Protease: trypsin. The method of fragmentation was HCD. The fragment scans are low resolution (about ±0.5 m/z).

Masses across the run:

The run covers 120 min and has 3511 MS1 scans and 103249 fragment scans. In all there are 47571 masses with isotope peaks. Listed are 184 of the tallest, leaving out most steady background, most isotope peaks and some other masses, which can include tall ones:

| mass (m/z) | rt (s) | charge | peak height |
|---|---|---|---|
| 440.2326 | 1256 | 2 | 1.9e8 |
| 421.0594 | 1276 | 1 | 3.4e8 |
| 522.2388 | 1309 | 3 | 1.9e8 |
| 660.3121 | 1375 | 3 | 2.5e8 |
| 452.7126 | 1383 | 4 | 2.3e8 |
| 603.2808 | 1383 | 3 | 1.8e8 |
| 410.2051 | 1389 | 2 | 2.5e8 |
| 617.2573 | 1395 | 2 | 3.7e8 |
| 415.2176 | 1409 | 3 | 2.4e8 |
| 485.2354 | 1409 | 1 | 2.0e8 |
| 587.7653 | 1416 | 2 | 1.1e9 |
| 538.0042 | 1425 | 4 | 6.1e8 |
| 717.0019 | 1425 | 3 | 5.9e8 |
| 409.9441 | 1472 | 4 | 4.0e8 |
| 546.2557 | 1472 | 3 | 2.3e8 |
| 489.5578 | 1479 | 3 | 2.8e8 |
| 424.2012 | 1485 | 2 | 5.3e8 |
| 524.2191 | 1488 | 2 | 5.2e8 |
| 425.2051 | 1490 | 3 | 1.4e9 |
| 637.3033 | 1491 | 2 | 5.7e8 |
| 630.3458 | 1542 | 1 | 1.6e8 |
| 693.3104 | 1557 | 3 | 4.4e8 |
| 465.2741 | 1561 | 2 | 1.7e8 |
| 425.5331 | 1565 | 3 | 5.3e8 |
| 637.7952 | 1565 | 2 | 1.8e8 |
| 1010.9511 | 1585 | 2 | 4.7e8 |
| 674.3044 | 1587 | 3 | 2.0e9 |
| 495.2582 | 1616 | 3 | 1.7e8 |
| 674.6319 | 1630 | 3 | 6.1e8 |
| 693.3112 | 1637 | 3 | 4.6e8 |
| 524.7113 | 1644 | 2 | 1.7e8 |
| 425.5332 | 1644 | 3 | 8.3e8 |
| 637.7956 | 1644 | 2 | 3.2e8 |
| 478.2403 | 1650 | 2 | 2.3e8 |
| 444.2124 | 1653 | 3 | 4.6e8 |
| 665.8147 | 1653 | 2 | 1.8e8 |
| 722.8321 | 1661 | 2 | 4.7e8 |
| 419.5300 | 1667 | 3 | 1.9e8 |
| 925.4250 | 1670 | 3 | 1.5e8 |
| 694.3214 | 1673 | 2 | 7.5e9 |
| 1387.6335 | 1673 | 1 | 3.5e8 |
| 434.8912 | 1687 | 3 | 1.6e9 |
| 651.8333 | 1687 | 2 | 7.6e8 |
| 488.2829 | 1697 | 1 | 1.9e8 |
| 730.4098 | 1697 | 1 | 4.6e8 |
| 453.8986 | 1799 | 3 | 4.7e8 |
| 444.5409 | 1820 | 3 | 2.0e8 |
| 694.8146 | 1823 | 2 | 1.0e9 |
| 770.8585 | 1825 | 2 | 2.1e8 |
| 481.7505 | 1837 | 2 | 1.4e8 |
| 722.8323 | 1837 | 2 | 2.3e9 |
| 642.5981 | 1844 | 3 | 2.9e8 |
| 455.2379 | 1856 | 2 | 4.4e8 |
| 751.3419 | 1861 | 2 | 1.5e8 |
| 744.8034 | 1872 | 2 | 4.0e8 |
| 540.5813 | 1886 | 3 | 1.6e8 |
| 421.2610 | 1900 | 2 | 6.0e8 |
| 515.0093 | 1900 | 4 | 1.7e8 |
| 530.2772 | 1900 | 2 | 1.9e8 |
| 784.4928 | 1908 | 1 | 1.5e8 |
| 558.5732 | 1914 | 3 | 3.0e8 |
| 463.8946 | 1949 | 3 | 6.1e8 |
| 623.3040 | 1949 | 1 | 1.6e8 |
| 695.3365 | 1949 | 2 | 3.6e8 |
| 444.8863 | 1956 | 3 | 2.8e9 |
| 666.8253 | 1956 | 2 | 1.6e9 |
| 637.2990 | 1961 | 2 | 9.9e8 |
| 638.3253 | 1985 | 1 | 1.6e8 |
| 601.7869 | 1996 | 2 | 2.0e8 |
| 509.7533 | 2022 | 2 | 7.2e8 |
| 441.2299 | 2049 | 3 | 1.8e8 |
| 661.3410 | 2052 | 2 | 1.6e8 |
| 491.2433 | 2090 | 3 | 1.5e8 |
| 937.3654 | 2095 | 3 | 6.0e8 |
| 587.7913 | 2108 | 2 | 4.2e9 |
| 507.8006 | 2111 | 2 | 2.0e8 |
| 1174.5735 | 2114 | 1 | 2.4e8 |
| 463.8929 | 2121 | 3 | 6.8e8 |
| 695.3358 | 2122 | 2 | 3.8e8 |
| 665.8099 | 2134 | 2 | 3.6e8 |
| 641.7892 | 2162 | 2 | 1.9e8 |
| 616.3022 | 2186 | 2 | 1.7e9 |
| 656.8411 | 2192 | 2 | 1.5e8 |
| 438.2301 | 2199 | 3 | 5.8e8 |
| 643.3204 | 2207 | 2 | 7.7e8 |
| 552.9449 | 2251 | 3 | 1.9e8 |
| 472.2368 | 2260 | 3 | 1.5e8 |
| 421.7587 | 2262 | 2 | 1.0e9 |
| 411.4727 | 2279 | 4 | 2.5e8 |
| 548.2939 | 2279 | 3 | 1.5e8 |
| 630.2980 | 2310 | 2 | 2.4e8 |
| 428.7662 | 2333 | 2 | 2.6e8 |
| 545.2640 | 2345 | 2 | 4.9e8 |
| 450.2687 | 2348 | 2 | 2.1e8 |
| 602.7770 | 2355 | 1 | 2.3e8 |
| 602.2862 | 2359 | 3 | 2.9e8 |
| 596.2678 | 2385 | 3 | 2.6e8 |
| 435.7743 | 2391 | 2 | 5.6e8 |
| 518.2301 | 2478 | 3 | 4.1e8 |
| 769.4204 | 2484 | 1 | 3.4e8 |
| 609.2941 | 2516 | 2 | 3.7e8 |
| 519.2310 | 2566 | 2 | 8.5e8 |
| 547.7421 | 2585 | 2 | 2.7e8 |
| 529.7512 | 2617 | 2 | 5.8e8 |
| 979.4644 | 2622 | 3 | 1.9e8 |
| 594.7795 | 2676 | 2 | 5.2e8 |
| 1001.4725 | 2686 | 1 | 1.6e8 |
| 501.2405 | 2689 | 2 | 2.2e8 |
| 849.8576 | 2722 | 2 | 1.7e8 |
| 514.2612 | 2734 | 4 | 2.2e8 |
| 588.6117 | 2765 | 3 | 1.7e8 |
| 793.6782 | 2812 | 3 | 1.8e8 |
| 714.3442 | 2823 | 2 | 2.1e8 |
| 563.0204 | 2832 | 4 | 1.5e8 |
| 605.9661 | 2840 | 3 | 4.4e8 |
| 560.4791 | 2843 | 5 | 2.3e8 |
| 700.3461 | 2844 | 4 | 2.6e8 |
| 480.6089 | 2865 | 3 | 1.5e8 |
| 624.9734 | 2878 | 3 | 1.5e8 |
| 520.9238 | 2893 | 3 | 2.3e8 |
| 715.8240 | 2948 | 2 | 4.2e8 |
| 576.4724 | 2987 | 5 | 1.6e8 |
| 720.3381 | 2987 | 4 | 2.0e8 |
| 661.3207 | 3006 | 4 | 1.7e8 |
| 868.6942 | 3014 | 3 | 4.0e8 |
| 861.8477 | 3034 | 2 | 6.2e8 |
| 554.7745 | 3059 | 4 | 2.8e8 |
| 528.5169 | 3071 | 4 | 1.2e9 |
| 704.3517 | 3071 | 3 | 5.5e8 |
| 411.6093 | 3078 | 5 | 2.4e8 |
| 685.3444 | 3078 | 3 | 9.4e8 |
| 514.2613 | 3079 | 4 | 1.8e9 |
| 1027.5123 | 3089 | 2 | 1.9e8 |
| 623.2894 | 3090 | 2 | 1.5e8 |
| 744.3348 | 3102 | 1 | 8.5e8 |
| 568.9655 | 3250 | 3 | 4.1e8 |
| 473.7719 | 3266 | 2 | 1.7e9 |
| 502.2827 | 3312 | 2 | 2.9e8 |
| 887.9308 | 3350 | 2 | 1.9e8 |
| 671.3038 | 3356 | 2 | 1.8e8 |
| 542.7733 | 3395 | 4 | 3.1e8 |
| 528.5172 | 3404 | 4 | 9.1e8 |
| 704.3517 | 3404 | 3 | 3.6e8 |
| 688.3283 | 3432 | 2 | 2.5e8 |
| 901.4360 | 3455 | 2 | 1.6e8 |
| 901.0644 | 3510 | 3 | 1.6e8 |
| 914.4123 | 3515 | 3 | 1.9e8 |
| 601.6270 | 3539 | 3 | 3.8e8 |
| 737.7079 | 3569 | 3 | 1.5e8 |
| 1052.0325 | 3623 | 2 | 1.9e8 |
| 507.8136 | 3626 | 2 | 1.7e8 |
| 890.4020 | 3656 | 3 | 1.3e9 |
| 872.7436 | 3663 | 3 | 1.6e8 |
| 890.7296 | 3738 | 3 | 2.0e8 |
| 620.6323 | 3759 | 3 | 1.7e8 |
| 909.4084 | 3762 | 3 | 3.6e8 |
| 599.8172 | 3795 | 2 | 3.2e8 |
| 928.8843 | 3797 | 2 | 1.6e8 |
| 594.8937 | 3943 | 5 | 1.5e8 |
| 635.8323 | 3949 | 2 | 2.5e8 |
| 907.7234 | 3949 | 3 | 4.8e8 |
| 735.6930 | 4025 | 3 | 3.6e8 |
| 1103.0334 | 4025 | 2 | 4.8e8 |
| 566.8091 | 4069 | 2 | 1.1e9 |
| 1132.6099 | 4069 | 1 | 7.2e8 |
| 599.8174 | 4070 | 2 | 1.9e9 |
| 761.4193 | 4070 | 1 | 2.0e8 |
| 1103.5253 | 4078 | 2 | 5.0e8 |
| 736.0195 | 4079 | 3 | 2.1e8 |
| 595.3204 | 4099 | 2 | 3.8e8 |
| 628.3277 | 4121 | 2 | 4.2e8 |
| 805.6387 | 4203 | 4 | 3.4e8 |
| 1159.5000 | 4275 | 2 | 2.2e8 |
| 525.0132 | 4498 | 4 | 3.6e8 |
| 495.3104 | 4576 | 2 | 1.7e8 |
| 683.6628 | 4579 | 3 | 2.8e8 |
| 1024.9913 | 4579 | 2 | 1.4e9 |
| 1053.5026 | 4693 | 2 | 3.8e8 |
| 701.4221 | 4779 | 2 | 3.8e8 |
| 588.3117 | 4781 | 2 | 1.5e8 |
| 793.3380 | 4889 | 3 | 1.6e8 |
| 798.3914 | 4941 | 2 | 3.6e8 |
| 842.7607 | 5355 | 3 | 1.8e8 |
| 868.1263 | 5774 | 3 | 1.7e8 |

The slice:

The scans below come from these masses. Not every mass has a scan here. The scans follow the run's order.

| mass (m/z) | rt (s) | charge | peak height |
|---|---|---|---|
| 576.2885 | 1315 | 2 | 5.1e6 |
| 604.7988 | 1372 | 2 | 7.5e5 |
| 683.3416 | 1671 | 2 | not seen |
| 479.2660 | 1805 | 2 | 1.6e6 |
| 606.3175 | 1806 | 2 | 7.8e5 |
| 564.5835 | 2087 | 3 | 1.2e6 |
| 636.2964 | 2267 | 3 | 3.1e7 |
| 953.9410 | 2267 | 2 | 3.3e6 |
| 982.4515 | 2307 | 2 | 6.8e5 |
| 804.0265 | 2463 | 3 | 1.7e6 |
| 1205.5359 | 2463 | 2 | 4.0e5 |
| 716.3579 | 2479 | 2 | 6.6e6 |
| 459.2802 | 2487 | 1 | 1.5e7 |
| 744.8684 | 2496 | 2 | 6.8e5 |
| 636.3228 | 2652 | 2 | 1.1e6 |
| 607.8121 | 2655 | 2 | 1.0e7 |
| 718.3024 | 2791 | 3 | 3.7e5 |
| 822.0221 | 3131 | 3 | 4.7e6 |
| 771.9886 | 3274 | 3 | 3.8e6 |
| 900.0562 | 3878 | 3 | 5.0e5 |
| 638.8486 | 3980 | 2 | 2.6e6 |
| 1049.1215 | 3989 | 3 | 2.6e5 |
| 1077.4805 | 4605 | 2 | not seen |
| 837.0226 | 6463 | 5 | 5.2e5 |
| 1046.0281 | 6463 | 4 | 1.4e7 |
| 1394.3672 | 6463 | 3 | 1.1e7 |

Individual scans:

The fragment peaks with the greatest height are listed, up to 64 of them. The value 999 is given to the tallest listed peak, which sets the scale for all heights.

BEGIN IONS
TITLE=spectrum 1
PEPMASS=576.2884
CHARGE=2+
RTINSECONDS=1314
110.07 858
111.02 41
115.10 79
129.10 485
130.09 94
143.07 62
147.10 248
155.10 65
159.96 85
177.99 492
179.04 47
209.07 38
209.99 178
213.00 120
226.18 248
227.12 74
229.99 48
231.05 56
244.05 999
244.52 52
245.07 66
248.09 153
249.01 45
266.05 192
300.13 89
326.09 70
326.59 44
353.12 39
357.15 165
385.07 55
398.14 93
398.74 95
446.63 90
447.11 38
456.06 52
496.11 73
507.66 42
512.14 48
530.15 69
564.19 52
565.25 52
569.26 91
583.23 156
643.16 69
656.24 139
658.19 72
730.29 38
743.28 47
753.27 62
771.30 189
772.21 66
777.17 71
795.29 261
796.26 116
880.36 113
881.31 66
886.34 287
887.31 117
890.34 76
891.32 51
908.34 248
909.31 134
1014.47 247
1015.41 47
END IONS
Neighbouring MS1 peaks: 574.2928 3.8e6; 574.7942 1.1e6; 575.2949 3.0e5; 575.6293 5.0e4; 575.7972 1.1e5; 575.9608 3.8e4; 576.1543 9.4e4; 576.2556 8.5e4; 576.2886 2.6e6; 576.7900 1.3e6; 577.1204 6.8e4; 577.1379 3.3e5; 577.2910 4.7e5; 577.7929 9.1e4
Plausible peptides: {"HKDDSPDLPK": 0.99}
Fragment matches:
  129.10 y1-H2O
  147.10 y1
  226.18 y2-H2O
  244.05 y2
  248.09 b2-H2O
  266.05 b2
  353.12 a3
  357.15 y3
  398.14 b7++
  496.11 b4
  507.66 y9++
  565.25 b5-H2O
  569.26 y5
  583.23 b5
  656.24 y6
  753.27 y7-H2O
  771.30 y7
  772.21 y7 isotope
  777.17 b7-H2O
  795.29 b7
  796.26 b7 isotope
  880.36 a8
  886.34 y8
  887.31 y8 isotope
  890.34 b8-H2O
  908.34 b8
  909.31 b8 isotope
  1014.47 y9
  1015.41 y9 isotope

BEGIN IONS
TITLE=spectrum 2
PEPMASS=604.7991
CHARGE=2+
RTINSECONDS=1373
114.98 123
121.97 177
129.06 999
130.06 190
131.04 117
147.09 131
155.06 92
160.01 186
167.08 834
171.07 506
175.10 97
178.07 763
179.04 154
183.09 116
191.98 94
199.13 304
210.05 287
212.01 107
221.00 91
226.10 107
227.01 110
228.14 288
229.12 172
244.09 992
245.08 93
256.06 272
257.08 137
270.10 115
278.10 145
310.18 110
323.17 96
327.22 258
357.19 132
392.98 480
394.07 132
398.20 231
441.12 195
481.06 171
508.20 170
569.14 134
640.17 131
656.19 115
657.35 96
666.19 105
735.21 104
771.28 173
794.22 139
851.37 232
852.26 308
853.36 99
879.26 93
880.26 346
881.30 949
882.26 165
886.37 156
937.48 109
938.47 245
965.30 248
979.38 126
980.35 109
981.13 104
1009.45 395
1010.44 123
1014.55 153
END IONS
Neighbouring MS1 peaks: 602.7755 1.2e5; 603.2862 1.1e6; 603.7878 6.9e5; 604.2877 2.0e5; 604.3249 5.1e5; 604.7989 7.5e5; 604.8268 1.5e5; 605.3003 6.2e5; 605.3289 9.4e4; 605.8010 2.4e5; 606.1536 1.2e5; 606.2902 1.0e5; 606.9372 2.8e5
Against scan 1, this peptide measures about 57.02 Da heavier. Shared peaks include that scan's y1, y2, y3, y5, y6, y7, y8 and y9. Moved by the same mass: that scan's b2 to 323.17, b5 to 640.17, b7 to 852.26, b8 to 965.30.
Plausible peptides: {"H(+57.02)KDDSPDLPK": 0.50, "(+57.02)-HKDDSPDLPK": 0.40}
Fragment matches (best match):
  129.06 y1-H2O
  147.09 y1
  167.08 a1
  226.10 y2-H2O
  227.01 y2-NH3
  244.09 y2
  323.17 b2
  357.19 y3
  569.14 y5
  640.17 b5
  656.19 y6
  771.28 y7
  852.26 b7
  853.36 b7 isotope
  886.37 y8
  965.30 b8
  1014.55 y9

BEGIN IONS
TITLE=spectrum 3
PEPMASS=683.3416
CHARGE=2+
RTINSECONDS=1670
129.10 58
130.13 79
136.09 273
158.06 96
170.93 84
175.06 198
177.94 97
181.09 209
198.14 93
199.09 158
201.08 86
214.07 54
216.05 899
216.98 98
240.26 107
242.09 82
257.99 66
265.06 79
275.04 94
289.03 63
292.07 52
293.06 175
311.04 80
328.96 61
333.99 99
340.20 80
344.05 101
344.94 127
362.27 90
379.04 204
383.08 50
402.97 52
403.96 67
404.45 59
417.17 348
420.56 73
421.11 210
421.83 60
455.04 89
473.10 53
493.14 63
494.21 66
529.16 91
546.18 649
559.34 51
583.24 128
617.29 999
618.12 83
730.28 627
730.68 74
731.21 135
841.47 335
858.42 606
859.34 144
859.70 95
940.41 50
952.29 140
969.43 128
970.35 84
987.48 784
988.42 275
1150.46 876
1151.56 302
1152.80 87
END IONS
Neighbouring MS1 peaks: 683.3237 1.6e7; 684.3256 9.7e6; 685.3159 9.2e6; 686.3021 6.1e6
Plausible peptides: {"SQYEQLAEKNR": 0.99}
Fragment matches:
  136.09 imm Y
  158.06 y1-NH3
  175.06 y1
  198.14 b2-H2O
  199.09 b2-NH3
  216.05 b2
  289.03 y2
  379.04 b3
  417.17 y3
  494.21 y8++
  529.16 y4-NH3
  546.18 y4
  617.29 y5
  618.12 y5 isotope
  730.28 y6
  858.42 y7
  859.34 y7 isotope
  969.43 y8-H2O
  970.35 y8-H2O isotope
  987.48 y8
  988.42 y8 isotope
  1150.46 y9
  1151.56 y9 isotope

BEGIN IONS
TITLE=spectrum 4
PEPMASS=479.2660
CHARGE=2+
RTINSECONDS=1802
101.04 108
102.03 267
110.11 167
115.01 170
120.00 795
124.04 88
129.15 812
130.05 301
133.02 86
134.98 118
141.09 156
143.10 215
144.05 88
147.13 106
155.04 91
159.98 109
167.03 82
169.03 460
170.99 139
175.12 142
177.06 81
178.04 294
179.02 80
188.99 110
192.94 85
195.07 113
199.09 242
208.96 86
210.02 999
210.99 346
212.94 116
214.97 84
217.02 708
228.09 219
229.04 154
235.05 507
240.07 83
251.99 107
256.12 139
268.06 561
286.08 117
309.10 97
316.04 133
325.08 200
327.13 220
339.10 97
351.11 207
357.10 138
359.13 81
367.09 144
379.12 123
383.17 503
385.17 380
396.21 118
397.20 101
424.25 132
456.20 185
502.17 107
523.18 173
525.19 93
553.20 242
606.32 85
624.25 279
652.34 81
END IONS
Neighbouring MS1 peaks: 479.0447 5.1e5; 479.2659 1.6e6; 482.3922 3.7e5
Plausible peptides: {"VKVEPAVDT": 0.99}
Fragment matches:
  120.00 y1
  210.02 b2-H2O
  217.02 y2-H2O
  228.09 b2
  235.05 y2
  309.10 b3-H2O
  316.04 y3-H2O
  327.13 b3
  456.20 b4
  502.17 y5
  553.20 b5
  606.32 b6-H2O
  624.25 b6

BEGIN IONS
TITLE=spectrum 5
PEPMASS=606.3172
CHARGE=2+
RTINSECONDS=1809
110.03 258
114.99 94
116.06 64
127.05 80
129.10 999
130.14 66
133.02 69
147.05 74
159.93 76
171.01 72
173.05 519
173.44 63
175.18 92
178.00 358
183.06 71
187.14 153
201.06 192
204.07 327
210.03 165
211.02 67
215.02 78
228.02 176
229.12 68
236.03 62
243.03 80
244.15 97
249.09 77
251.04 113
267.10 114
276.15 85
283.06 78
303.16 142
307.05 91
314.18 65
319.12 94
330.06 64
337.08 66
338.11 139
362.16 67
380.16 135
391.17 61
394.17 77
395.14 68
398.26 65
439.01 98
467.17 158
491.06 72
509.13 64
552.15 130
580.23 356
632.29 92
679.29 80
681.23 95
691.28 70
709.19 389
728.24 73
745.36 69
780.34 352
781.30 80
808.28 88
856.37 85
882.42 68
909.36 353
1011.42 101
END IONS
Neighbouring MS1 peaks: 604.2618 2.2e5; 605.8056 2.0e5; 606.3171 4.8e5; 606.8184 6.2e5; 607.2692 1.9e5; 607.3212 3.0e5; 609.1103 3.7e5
Plausible peptides: unidentified

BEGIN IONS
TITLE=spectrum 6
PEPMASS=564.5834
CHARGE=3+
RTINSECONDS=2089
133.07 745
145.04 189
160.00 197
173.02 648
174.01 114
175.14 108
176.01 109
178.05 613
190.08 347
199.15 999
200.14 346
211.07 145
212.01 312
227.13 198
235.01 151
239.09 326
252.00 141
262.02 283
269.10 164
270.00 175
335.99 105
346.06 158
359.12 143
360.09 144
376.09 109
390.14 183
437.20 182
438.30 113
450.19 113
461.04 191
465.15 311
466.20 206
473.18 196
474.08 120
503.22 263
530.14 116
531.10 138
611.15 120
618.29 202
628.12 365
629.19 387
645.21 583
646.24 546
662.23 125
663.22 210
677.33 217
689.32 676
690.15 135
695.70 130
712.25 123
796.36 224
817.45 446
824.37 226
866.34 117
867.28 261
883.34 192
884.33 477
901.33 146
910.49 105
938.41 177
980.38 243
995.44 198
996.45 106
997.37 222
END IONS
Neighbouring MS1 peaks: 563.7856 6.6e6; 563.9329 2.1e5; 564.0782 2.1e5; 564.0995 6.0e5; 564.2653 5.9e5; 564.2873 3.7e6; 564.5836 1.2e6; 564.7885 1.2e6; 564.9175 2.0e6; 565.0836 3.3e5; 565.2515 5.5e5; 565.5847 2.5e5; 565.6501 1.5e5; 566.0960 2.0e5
Plausible peptides: {"DGEDDDDIKADITNR": 0.99}
Fragment matches:
  145.04 a2 or y2++
  173.02 b2
  390.14 y3
  503.22 y4
  618.29 y5
  629.19 b6-H2O or y11-H2O++
  689.32 y6
  690.15 y6 isotope
  695.70 y12++
  817.45 y7

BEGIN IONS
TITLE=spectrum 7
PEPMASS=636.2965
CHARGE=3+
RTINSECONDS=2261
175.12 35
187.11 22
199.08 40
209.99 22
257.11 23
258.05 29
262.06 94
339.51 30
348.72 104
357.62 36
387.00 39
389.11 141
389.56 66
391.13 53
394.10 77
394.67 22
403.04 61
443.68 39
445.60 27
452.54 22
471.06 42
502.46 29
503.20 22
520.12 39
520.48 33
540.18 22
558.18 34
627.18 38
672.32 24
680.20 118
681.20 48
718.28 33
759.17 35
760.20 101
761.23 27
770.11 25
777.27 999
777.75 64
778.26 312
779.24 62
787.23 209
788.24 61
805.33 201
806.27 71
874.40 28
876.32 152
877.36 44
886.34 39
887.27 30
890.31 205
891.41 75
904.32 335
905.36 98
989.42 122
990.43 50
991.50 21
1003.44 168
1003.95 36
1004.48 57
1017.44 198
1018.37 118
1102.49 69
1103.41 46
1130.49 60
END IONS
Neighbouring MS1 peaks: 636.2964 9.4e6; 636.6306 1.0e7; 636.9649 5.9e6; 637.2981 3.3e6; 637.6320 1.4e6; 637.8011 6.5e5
Plausible peptides: {"QRGESC(+57.02)SVLLPC(+57.02)EESR": 0.99}
Fragment matches:
  175.12 y1
  257.11 a2
  262.06 y2
  389.11 y6++
  391.13 y3
  503.20 y4-NH3
  520.12 y4
  540.18 b5-H2O
  558.18 b5
  680.20 y5
  681.20 y5 isotope
  718.28 b6
  760.20 y6-NH3
  761.23 y6-NH3 isotope
  777.27 y6
  787.23 b7-H2O
  805.33 b7
  806.27 b7 isotope
  876.32 a8
  886.34 b8-H2O
  890.31 y7
  891.41 y7 isotope
  904.32 b8
  905.36 b8 isotope
  989.42 a9
  1003.44 y8
  1017.44 b9
  1018.37 b9 isotope
  1102.49 y9
  1103.41 y9 isotope
  1130.49 b10

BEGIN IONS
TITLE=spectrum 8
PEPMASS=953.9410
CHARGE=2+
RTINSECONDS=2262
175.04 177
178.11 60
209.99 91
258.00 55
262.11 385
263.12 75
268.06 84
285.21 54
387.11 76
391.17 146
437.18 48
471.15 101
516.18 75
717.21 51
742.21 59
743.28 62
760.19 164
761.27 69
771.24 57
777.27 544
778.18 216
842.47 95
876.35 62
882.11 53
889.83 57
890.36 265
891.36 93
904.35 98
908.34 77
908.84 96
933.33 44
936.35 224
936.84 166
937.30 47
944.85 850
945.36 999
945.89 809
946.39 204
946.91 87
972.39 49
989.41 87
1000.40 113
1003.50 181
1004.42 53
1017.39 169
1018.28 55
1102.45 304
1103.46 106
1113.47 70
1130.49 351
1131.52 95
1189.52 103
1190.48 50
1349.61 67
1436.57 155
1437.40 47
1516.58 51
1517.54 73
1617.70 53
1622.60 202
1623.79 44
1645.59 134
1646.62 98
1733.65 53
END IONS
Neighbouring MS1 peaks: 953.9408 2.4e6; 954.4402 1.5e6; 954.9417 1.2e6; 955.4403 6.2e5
Same neutral mass as scan 7, at another charge and at about the same time. The peaks in common include scan 7's b10, y1, y2, y3, y6, y7, y8 and y9.
Plausible peptides: {"QRGESC(+57.02)SVLLPC(+57.02)EESR": 0.99}
Fragment matches:
  175.04 y1
  262.11 y2
  268.06 b2-NH3
  285.21 b2
  391.17 y3
  471.15 b4
  760.19 y6-NH3
  761.27 y6-NH3 isotope
  777.27 y6
  778.18 y6 isotope
  876.35 a8
  889.83 y15++
  890.36 y7
  891.36 y7 isotope
  904.35 b8
  945.36 p-H2O++
  989.41 a9
  1000.40 b9-NH3
  1003.50 y8
  1004.42 y8 isotope
  1017.39 b9
  1018.28 b9 isotope
  1102.45 y9
  1103.46 y9 isotope
  1113.47 b10-NH3
  1130.49 b10
  1131.52 b10 isotope
  1189.52 y10
  1190.48 y10 isotope
  1349.61 y11
  1436.57 y12
  1437.40 y12 isotope
  1516.58 b13
  1617.70 a14
  1622.60 y14
  1623.79 y14 isotope
  1645.59 b14
  1646.62 b14 isotope

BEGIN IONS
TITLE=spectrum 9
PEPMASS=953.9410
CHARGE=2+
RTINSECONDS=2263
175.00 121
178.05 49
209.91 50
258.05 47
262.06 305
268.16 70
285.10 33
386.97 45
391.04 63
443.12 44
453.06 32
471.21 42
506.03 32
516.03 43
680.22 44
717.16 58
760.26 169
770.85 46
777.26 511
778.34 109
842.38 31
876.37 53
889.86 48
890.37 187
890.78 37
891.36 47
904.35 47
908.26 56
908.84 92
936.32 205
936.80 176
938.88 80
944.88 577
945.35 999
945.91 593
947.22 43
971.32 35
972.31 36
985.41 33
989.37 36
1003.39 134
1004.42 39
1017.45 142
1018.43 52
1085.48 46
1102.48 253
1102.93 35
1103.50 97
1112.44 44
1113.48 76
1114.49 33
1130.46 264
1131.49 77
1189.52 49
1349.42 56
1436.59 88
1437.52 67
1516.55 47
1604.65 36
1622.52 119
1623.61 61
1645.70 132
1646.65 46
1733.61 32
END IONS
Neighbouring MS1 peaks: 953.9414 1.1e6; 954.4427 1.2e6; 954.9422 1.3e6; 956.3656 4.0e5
The same precursor as scan 8 and at about the same time. Shared peaks include scan 8's y7, y8, y9, y10, y11, y12, y14 and y15++.
Plausible peptides: {"QRGESC(+57.02)SVLLPC(+57.02)EESR": 0.99}
Fragment matches:
  175.00 y1
  262.06 y2
  268.16 b2-NH3
  285.10 b2
  391.04 y3
  443.12 a4
  453.06 b4-H2O
  471.21 b4
  680.22 y5
  760.26 y6-NH3
  777.26 y6
  778.34 y6 isotope
  876.37 a8
  889.86 y15++
  890.37 y7
  904.35 b8
  945.35 p-H2O++
  945.91 p-NH3++
  985.41 y8-H2O
  989.37 a9
  1003.39 y8
  1004.42 y8 isotope
  1017.45 b9
  1018.43 b9 isotope
  1085.48 y9-NH3
  1102.48 y9
  1112.44 b10-H2O
  1113.48 b10-NH3
  1114.49 b10-NH3 isotope
  1130.46 b10
  1131.49 b10 isotope
  1189.52 y10
  1349.42 y11
  1436.59 y12
  1437.52 y12 isotope
  1516.55 b13
  1604.65 y14-H2O
  1622.52 y14
  1623.61 y14 isotope
  1645.70 b14
  1646.65 b14 isotope

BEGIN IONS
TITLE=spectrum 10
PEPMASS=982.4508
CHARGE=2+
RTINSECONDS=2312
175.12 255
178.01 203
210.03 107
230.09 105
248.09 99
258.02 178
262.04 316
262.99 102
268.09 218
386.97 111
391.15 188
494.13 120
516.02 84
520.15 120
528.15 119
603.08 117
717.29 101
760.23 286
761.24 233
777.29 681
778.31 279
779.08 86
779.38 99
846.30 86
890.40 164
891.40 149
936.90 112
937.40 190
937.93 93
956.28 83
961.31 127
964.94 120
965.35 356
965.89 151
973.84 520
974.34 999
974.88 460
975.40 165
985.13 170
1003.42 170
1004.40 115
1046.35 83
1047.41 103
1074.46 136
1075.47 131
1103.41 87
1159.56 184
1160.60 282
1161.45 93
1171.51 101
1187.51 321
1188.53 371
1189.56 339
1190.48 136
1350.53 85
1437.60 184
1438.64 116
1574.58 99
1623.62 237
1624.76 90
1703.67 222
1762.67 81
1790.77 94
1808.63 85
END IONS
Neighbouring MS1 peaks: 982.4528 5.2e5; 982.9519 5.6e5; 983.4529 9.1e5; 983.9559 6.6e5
Plausible peptides: {"QRGE(+57.02)SC(+57.02)SVLLPC(+57.02)EESR": 0.40, "(+57.02)-QRGESC(+57.02)SVLLPC(+57.02)EESR": 0.20}
Fragment matches (best match):
  175.12 y1
  262.04 y2
  268.09 b2-NH3
  391.15 y3
  520.15 y4
  528.15 b4
  760.23 y6-NH3
  777.29 y6
  778.31 y6 isotope
  890.40 y7
  961.31 b8
  973.84 p-H2O++
  974.34 p-NH3++
  1003.42 y8
  1004.40 y8 isotope
  1074.46 b9
  1159.56 a10
  1171.51 y10-H2O
  1187.51 b10
  1189.56 y10
  1190.48 y10 isotope

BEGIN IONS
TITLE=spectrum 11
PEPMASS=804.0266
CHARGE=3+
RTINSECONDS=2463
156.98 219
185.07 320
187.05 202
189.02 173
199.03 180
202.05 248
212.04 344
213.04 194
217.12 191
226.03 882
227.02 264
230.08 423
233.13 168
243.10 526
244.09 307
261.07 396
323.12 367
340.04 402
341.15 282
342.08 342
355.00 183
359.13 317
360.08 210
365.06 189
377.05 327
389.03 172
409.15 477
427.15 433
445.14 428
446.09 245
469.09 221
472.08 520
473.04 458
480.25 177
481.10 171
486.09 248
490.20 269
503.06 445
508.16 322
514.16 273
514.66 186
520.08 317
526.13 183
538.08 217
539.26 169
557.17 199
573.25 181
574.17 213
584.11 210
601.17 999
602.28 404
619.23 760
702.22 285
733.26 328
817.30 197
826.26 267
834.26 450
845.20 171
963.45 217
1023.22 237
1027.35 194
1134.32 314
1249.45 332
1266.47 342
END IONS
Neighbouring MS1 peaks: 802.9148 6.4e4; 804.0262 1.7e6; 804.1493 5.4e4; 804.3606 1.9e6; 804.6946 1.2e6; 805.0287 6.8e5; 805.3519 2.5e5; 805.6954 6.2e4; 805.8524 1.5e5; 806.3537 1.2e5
Plausible peptides: {"QTFLEPQNSVSSEETDDNKQN": 0.99}
Fragment matches:
  189.02 b3++
  202.05 a2
  212.04 b2-H2O
  230.08 b2
  243.10 y2-H2O
  261.07 y2
  377.05 b3
  389.03 y3
  486.09 y4-NH3
  490.20 b4
  503.06 y4
  573.25 b10++
  601.17 y5-NH3 or b5-H2O
  619.23 b5
  733.26 y6
  817.30 y7-NH3
  826.26 b7-H2O
  834.26 y7
  963.45 y8
  1027.35 b9-H2O
  1266.47 y11

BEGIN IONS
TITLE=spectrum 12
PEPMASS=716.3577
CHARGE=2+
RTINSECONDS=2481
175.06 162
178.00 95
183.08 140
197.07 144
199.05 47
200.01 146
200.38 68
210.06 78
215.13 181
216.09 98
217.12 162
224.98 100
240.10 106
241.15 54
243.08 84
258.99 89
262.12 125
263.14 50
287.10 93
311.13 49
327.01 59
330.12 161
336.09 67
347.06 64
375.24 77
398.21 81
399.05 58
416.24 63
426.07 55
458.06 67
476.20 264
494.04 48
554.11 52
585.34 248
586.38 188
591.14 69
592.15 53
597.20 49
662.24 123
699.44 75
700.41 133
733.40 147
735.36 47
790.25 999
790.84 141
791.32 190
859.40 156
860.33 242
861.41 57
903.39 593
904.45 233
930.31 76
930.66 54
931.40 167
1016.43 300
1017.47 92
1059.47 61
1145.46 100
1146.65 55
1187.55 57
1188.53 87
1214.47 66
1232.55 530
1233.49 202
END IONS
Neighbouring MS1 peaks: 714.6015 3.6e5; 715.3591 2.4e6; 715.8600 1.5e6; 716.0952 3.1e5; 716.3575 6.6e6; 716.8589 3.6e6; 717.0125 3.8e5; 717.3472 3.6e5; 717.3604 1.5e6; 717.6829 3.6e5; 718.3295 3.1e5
Plausible peptides: {"AQSELLGAADEATR": 0.99}
Fragment matches:
  175.06 y1
  183.08 b2-NH3
  200.01 b2
  258.99 a3 or y2-NH3
  287.10 b3
  330.12 y3-NH3
  347.06 y3
  398.21 b4-H2O
  416.24 b4
  476.20 y4
  591.14 y5
  662.24 y6
  699.44 b7
  733.40 y7
  790.25 y8
  903.39 y9
  904.45 y9 isotope
  1016.43 y10
  1017.47 y10 isotope
  1145.46 y11
  1146.65 y11 isotope
  1214.47 y12-H2O
  1232.55 y12
  1233.49 y12 isotope

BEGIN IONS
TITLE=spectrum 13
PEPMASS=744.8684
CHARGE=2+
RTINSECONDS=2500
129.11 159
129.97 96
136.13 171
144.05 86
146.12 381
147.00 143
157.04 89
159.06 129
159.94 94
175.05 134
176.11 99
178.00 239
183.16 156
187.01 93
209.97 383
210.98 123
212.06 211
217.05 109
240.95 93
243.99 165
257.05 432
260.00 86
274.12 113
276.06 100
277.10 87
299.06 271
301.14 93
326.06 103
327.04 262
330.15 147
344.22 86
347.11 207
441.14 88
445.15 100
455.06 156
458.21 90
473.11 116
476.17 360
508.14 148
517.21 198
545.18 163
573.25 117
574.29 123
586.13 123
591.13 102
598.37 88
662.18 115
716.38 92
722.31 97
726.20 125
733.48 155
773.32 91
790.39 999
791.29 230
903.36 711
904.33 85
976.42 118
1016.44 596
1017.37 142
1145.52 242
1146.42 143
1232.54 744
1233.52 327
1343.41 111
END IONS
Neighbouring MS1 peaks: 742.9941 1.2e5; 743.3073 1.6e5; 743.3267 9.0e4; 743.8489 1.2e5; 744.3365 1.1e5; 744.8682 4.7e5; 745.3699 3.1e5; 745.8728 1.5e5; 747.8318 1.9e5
Compared with scan 12, the neutral mass is about 57.02 Da heavier. The peaks in common include scan 12's y4, y5, y6, y8, y9, y10, y11 and y12. Moved by the same mass: scan 12's b2 to 257.05, b3 to 344.22, b4 to 473.11.
Plausible peptides: {"(+57.02)-AQSELLGAADEATR": 0.85}
Fragment matches:
  129.11 b1
  157.04 y1-H2O
  175.05 y1
  257.05 b2
  276.06 y2
  326.06 b3-H2O
  327.04 b3-NH3
  330.15 y3-NH3
  344.22 b3
  347.11 y3
  445.15 a4
  455.06 b4-H2O
  458.21 y4-H2O
  473.11 b4
  476.17 y4
  573.25 y11++ or y5-H2O
  586.13 b5
  591.13 y5
  662.18 y6
  773.32 y8-NH3
  790.39 y8
  791.29 y8 isotope
  903.36 y9
  904.33 y9 isotope
  1016.44 y10
  1017.37 y10 isotope
  1145.52 y11
  1146.42 y11 isotope
  1232.54 y12
  1233.52 y12 isotope

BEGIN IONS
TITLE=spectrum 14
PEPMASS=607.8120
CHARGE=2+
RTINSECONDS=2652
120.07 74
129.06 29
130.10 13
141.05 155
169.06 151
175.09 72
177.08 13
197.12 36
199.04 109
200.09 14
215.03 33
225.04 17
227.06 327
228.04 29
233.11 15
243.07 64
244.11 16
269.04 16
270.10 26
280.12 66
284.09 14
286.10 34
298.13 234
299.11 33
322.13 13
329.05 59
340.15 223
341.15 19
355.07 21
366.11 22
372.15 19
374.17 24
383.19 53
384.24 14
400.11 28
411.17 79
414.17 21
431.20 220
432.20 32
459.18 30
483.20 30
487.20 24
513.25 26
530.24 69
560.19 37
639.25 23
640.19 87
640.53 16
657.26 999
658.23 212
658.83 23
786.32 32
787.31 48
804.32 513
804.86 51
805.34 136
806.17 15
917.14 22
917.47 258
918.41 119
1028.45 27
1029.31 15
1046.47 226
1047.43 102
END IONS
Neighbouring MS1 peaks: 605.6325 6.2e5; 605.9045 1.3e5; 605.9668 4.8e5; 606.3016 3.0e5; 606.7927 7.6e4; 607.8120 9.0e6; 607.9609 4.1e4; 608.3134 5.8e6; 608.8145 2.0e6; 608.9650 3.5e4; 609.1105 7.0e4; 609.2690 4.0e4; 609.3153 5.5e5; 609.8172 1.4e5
Plausible peptides: {"APELFPEGAQR": 0.99}
Fragment matches:
  120.07 imm F
  141.05 a2
  169.06 b2
  175.09 y1
  270.10 a3
  280.12 b3-H2O
  286.10 y2-NH3
  298.13 b3
  374.17 y3
  383.19 a4
  411.17 b4
  414.17 y4-NH3
  431.20 y4
  432.20 y4 isotope
  459.18 y8++
  530.24 a5
  560.19 y5
  639.25 y6-H2O
  640.19 y6-NH3
  657.26 y6
  658.23 y6 isotope
  786.32 y7-H2O
  787.31 y7-NH3
  804.32 y7
  917.47 y8
  918.41 y8 isotope
  1028.45 y9-H2O
  1029.31 y9-H2O isotope
  1046.47 y9
  1047.43 y9 isotope

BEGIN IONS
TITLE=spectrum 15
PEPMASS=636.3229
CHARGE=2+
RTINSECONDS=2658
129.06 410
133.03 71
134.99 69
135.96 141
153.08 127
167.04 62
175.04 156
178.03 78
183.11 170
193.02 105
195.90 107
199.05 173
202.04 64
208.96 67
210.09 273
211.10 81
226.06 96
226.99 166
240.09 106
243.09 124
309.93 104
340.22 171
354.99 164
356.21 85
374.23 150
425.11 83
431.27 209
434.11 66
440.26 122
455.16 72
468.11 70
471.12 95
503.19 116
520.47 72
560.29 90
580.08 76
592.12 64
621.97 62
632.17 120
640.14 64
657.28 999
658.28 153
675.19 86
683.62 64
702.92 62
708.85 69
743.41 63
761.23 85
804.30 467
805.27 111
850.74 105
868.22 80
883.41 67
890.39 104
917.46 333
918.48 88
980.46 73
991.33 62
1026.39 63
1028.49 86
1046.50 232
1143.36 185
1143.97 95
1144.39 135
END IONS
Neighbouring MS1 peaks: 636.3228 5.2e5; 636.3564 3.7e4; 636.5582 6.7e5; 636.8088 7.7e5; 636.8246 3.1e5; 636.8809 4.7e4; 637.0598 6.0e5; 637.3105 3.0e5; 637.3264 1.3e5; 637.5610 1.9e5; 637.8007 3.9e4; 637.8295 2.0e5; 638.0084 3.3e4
Against scan 14, this peptide measures about 57.02 Da heavier. Recurring here: that scan's y1, y3, y4, y5, y6, y7, y8 and y9. Shifted by that mass: scan 14's b2 to 226.06, b3 to 354.99, b4 to 468.11.
Plausible peptides: {"(+57.02)-APELFPEGAQR": 0.85}
Fragment matches:
  129.06 b1
  175.04 y1
  226.06 b2
  354.99 b3
  374.23 y3
  431.27 y4
  440.26 a4
  468.11 b4
  560.29 y5
  657.28 y6
  658.28 y6 isotope
  804.30 y7
  805.27 y7 isotope
  917.46 y8
  918.48 y8 isotope
  1028.49 y9-H2O
  1046.50 y9

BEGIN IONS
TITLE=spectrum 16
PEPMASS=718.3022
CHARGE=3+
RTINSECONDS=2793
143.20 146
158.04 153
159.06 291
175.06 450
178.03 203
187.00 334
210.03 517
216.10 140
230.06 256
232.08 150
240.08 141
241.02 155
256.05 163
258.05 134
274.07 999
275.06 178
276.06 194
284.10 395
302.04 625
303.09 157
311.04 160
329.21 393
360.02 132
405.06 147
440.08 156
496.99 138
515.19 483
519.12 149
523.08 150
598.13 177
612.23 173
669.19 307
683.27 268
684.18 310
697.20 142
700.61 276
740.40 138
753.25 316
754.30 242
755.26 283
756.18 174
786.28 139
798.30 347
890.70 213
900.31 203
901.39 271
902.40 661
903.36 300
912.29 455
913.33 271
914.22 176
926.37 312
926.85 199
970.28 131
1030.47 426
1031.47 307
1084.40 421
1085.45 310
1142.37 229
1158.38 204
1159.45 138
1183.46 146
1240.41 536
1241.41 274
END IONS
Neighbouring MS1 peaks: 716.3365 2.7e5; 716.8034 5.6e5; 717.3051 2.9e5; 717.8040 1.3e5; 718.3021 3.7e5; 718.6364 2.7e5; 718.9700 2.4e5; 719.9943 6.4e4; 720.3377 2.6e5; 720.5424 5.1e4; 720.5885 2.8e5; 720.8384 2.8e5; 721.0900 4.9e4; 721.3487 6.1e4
Plausible peptides: {"DWAGEC(+57.02)GHGVGDGGPGEWPGR": 0.99}
Fragment matches:
  158.04 y1-NH3
  159.06 imm W
  175.06 y1
  232.08 y2
  258.05 y4++
  274.07 a2
  302.04 b2
  311.04 y3-H2O
  329.21 y3
  515.19 y4
  669.19 b14-H2O++
  683.27 y6-H2O
  755.26 b16++
  798.30 y7
  890.70 y18++
  912.29 y9
  926.37 y19++
  970.28 b9
  1084.40 y11
  1085.45 y11 isotope
  1183.46 y12
  1240.41 y13

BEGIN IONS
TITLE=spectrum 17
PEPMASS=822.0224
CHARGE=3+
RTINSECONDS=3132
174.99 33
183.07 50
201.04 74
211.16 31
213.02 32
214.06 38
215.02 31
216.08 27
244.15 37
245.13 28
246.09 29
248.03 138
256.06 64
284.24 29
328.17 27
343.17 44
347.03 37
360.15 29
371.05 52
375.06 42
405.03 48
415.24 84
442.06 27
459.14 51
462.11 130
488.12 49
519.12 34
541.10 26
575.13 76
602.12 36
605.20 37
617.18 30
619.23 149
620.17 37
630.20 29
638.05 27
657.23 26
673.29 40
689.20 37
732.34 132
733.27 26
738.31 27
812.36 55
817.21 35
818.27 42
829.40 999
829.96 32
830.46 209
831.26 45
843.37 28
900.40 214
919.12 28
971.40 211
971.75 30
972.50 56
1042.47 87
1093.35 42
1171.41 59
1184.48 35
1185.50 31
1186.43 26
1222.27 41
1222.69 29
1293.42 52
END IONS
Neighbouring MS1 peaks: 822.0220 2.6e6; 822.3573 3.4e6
Plausible peptides: {"SC(+57.02)VDINEC(+57.02)DEAEAAAPLC(+57.02)VNAR": 0.99}
Fragment matches:
  174.99 y1
  246.09 y2
  248.03 b2
  347.03 b3
  360.15 y3
  415.24 y7++
  459.14 y4
  462.11 b4
  575.13 b5
  619.23 y5
  620.17 y5 isotope
  689.20 b6
  732.34 y6
  733.27 y6 isotope
  812.36 y7-NH3
  829.40 y7
  900.40 y8
  971.40 y9
  1042.47 y10
  1093.35 b9
  1222.27 b10
  1293.42 b11

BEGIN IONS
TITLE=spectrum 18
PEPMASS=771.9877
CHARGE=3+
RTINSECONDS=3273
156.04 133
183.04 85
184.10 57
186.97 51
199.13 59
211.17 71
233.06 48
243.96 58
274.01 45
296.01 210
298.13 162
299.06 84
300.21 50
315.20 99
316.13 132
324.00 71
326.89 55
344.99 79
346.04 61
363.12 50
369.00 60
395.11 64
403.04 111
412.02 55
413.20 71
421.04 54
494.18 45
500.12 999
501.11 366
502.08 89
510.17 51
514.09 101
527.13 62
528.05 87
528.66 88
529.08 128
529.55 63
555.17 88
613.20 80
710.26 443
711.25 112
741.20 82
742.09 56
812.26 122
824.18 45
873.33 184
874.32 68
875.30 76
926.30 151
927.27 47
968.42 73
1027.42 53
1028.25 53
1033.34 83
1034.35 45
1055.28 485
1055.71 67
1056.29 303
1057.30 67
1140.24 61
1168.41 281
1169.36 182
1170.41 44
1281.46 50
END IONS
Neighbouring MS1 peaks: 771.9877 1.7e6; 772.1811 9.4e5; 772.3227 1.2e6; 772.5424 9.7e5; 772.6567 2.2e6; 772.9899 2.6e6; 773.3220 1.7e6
Plausible peptides: {"AC(+57.02)HC(+57.02)PDAGGELIC(+57.02)YPLPSC(+57.02)H": 0.99}
Fragment matches:
  156.04 y1
  298.13 y2-H2O or y5-H2O++
  316.13 y2
  369.00 b3
  403.04 y3
  500.12 y4
  501.11 y4 isotope
  528.66 b10++
  529.08 b4
  613.20 y5
  710.26 y6
  711.25 y6 isotope
  741.20 b6
  812.26 b7
  873.33 y7
  874.32 y7 isotope
  926.30 b9
  927.27 b9 isotope
  1033.34 y8
  1034.35 y8 isotope
  1055.28 b10
  1168.41 b11
  1169.36 b11 isotope
  1281.46 b12

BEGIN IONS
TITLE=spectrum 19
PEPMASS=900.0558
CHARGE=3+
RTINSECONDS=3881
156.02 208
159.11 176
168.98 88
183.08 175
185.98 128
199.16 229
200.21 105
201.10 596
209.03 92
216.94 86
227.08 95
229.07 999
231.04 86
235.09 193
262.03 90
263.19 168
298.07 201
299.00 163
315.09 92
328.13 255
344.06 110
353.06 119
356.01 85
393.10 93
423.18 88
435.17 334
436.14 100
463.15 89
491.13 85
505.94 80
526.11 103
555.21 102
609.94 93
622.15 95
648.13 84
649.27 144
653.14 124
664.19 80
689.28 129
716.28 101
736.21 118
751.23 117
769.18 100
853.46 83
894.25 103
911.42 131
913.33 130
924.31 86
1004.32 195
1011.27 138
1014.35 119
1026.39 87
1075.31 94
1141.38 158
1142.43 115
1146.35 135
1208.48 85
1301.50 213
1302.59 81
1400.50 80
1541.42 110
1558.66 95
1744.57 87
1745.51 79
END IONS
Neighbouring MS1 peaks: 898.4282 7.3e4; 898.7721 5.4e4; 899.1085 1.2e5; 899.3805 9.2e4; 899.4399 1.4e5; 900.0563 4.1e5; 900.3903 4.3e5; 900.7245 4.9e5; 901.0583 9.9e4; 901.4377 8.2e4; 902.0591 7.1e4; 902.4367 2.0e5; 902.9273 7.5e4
Plausible peptides: {"VEVYYDGQWGTVC(+57.02)DDDFTIHAAH": 0.99}
Fragment matches:
  156.02 y1
  159.11 imm W
  201.10 a2
  209.03 y2-H2O
  227.08 y2
  229.07 b2
  298.07 y3
  328.13 b3
  435.17 y4
  436.14 y4 isotope
  491.13 b4
  649.27 y6
  751.23 y13++ or b6-H2O
  769.18 b6
  911.42 y8
  1026.39 y9
  1141.38 y10
  1142.43 y10 isotope
  1301.50 y11
  1302.59 y11 isotope
  1400.50 y12
  1558.66 y14
  1744.57 y15
  1745.51 y15 isotope

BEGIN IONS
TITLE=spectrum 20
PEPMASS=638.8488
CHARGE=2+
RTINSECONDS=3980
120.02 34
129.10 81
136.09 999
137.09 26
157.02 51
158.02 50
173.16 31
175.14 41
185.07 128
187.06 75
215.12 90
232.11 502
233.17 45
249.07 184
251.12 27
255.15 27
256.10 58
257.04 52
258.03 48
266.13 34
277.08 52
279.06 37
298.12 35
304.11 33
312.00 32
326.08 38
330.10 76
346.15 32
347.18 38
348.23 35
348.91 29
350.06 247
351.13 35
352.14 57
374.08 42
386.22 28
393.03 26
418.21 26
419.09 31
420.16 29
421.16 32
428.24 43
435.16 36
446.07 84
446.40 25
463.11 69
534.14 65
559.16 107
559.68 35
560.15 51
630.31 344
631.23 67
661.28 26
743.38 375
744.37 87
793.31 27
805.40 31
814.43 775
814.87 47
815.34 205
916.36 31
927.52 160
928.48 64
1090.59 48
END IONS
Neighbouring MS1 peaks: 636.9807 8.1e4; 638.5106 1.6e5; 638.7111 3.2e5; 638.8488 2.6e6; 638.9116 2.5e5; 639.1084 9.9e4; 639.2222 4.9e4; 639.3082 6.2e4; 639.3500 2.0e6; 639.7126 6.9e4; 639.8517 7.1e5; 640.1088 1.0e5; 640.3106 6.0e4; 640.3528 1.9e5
Plausible peptides: {"ADYIALAIVDGR": 0.99}
Fragment matches:
  136.09 imm Y
  157.02 y1-H2O
  175.14 y1
  187.06 b2
  215.12 y2-NH3
  232.11 y2
  330.10 y3-NH3
  347.18 y3
  350.06 b3
  351.13 b3 isotope
  428.24 y4-H2O
  435.16 a4
  446.07 y4
  463.11 b4
  534.14 b5
  559.16 y5
  630.31 y6
  631.23 y6 isotope
  743.38 y7
  744.37 y7 isotope
  814.43 y8
  927.52 y9
  928.48 y9 isotope
  1090.59 y10

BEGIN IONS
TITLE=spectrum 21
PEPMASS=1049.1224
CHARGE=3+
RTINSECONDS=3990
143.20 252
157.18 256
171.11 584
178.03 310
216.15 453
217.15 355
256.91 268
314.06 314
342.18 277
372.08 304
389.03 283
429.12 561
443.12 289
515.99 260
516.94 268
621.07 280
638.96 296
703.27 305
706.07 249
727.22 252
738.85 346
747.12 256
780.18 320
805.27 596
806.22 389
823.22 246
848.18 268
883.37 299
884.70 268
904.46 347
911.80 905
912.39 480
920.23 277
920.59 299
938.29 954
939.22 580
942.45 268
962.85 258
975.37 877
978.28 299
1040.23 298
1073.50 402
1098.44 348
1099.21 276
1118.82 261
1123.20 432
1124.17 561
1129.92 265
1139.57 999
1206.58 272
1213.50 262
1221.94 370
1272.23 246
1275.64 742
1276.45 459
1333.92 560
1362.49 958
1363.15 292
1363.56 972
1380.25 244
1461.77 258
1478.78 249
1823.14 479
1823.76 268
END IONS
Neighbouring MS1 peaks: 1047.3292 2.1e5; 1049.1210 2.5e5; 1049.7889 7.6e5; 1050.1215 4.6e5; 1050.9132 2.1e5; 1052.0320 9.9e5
Plausible peptides: {"GLSQPTDDSC(+57.02)FDPYTVSHYAVGEEWER": 0.90}
Fragment matches:
  143.20 a2
  157.18 y1-H2O
  171.11 b2
  805.27 y6
  806.22 y6 isotope
  883.37 b9-H2O or b16-H2O++
  904.46 y7
  911.80 y15++
  975.37 y8
  1123.20 y18++
  1275.64 y10
  1276.45 y10 isotope
  1362.49 y11
  1461.77 y12

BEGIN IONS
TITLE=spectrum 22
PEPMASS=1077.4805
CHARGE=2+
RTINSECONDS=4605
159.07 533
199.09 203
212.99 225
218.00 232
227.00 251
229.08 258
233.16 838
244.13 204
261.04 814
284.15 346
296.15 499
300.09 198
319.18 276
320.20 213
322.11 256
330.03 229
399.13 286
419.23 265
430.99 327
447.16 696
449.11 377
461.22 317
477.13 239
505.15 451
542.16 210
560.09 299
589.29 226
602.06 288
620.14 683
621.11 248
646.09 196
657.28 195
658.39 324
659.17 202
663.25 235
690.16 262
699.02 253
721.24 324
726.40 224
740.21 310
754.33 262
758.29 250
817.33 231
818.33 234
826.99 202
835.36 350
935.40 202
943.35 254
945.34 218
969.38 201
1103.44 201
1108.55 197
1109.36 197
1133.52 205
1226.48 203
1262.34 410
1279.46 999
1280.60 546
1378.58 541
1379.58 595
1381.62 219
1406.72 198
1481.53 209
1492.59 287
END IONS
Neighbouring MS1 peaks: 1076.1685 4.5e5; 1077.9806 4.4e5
Plausible peptides: {"DTPYWLVGNSWNTDWGDK": 0.99}
Fragment matches:
  159.07 imm W
  199.09 b2-H2O
  244.13 y2-H2O
  296.15 b3-H2O
  319.18 y3
  449.11 a4
  477.13 b4
  505.15 y4
  620.14 y5
  621.11 y5 isotope
  663.25 b5
  721.24 y6
  758.29 b6-H2O
  817.33 y7-H2O
  818.33 y7-NH3
  835.36 y7
  969.38 y16++
  1108.55 y9
  1133.52 b10
  1279.46 y11
  1280.60 y11 isotope
  1378.58 y12

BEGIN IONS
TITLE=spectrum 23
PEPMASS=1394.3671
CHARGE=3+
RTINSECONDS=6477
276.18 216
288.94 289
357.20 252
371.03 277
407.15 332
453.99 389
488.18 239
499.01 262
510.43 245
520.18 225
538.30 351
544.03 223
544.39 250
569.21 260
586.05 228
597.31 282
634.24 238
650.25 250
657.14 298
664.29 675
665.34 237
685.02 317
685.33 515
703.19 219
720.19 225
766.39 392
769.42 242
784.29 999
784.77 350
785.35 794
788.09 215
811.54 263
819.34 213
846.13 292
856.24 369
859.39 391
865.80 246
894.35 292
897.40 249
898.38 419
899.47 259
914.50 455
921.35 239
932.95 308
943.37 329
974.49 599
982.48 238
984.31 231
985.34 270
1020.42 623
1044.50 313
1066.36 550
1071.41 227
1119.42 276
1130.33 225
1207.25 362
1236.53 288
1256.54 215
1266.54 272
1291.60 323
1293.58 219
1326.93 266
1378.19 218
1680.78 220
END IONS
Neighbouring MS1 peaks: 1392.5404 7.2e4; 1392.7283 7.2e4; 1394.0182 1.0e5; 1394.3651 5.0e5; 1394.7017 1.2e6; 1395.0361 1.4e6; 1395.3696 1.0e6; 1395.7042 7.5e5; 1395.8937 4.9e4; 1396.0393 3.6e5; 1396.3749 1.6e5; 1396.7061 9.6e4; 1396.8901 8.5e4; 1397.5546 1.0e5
Plausible peptides: {"LHTDAFVPGQPFELQFLVLENEYQVFVNNKPIC(+57.02)QF": 0.90}
Fragment matches:
  276.18 y2-H2O
  453.99 y3
  520.18 b5-H2O
  538.30 b5
  664.29 y5
  665.34 y5 isotope
  685.33 b6
  720.19 b13++
  766.39 b7-H2O
  784.29 b7
  914.50 b16++
  1020.42 y8
  1066.36 b10
  1071.41 y17++
  1119.42 y9
  1266.54 y10
  1293.58 b12-NH3
  1680.78 b15

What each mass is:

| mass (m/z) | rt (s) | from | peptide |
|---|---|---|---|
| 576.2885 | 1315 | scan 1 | HKDDSPDLPK |
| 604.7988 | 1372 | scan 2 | H(+57.02)KDDSPDLPK (site uncertain) |
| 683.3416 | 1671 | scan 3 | SQYEQLAEKNR |
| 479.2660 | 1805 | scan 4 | VKVEPAVDT |
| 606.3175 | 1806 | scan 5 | no label |
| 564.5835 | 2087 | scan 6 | DGEDDDDIKADITNR |
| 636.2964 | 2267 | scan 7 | QRGESC(+57.02)SVLLPC(+57.02)EESR |
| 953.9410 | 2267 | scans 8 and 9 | QRGESC(+57.02)SVLLPC(+57.02)EESR |
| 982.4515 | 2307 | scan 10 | QRGE(+57.02)SC(+57.02)SVLLPC(+57.02)EESR (only a guess) |
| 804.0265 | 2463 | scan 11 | QTFLEPQNSVSSEETDDNKQN |
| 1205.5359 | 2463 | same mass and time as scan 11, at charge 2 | QTFLEPQNSVSSEETDDNKQN |
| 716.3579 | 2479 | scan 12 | AQSELLGAADEATR |
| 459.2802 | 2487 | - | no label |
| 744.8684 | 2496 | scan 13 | (+57.02)-AQSELLGAADEATR |
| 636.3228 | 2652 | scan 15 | (+57.02)-APELFPEGAQR |
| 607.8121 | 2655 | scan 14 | APELFPEGAQR |
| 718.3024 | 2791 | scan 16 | DWAGEC(+57.02)GHGVGDGGPGEWPGR |
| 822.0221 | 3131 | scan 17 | SC(+57.02)VDINEC(+57.02)DEAEAAAPLC(+57.02)VNAR |
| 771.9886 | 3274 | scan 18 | AC(+57.02)HC(+57.02)PDAGGELIC(+57.02)YPLPSC(+57.02)H |
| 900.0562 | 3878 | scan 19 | VEVYYDGQWGTVC(+57.02)DDDFTIHAAH |
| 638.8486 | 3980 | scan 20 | ADYIALAIVDGR |
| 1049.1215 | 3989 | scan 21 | GLSQPTDDSC(+57.02)FDPYTVSHYAVGEEWER |
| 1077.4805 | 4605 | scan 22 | DTPYWLVGNSWNTDWGDK |
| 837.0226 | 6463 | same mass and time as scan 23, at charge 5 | LHTDAFVPGQPFELQFLVLENEYQVFVNNKPIC(+57.02)QF |
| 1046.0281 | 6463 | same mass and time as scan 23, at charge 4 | LHTDAFVPGQPFELQFLVLENEYQVFVNNKPIC(+57.02)QF |
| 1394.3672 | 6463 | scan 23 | LHTDAFVPGQPFELQFLVLENEYQVFVNNKPIC(+57.02)QF |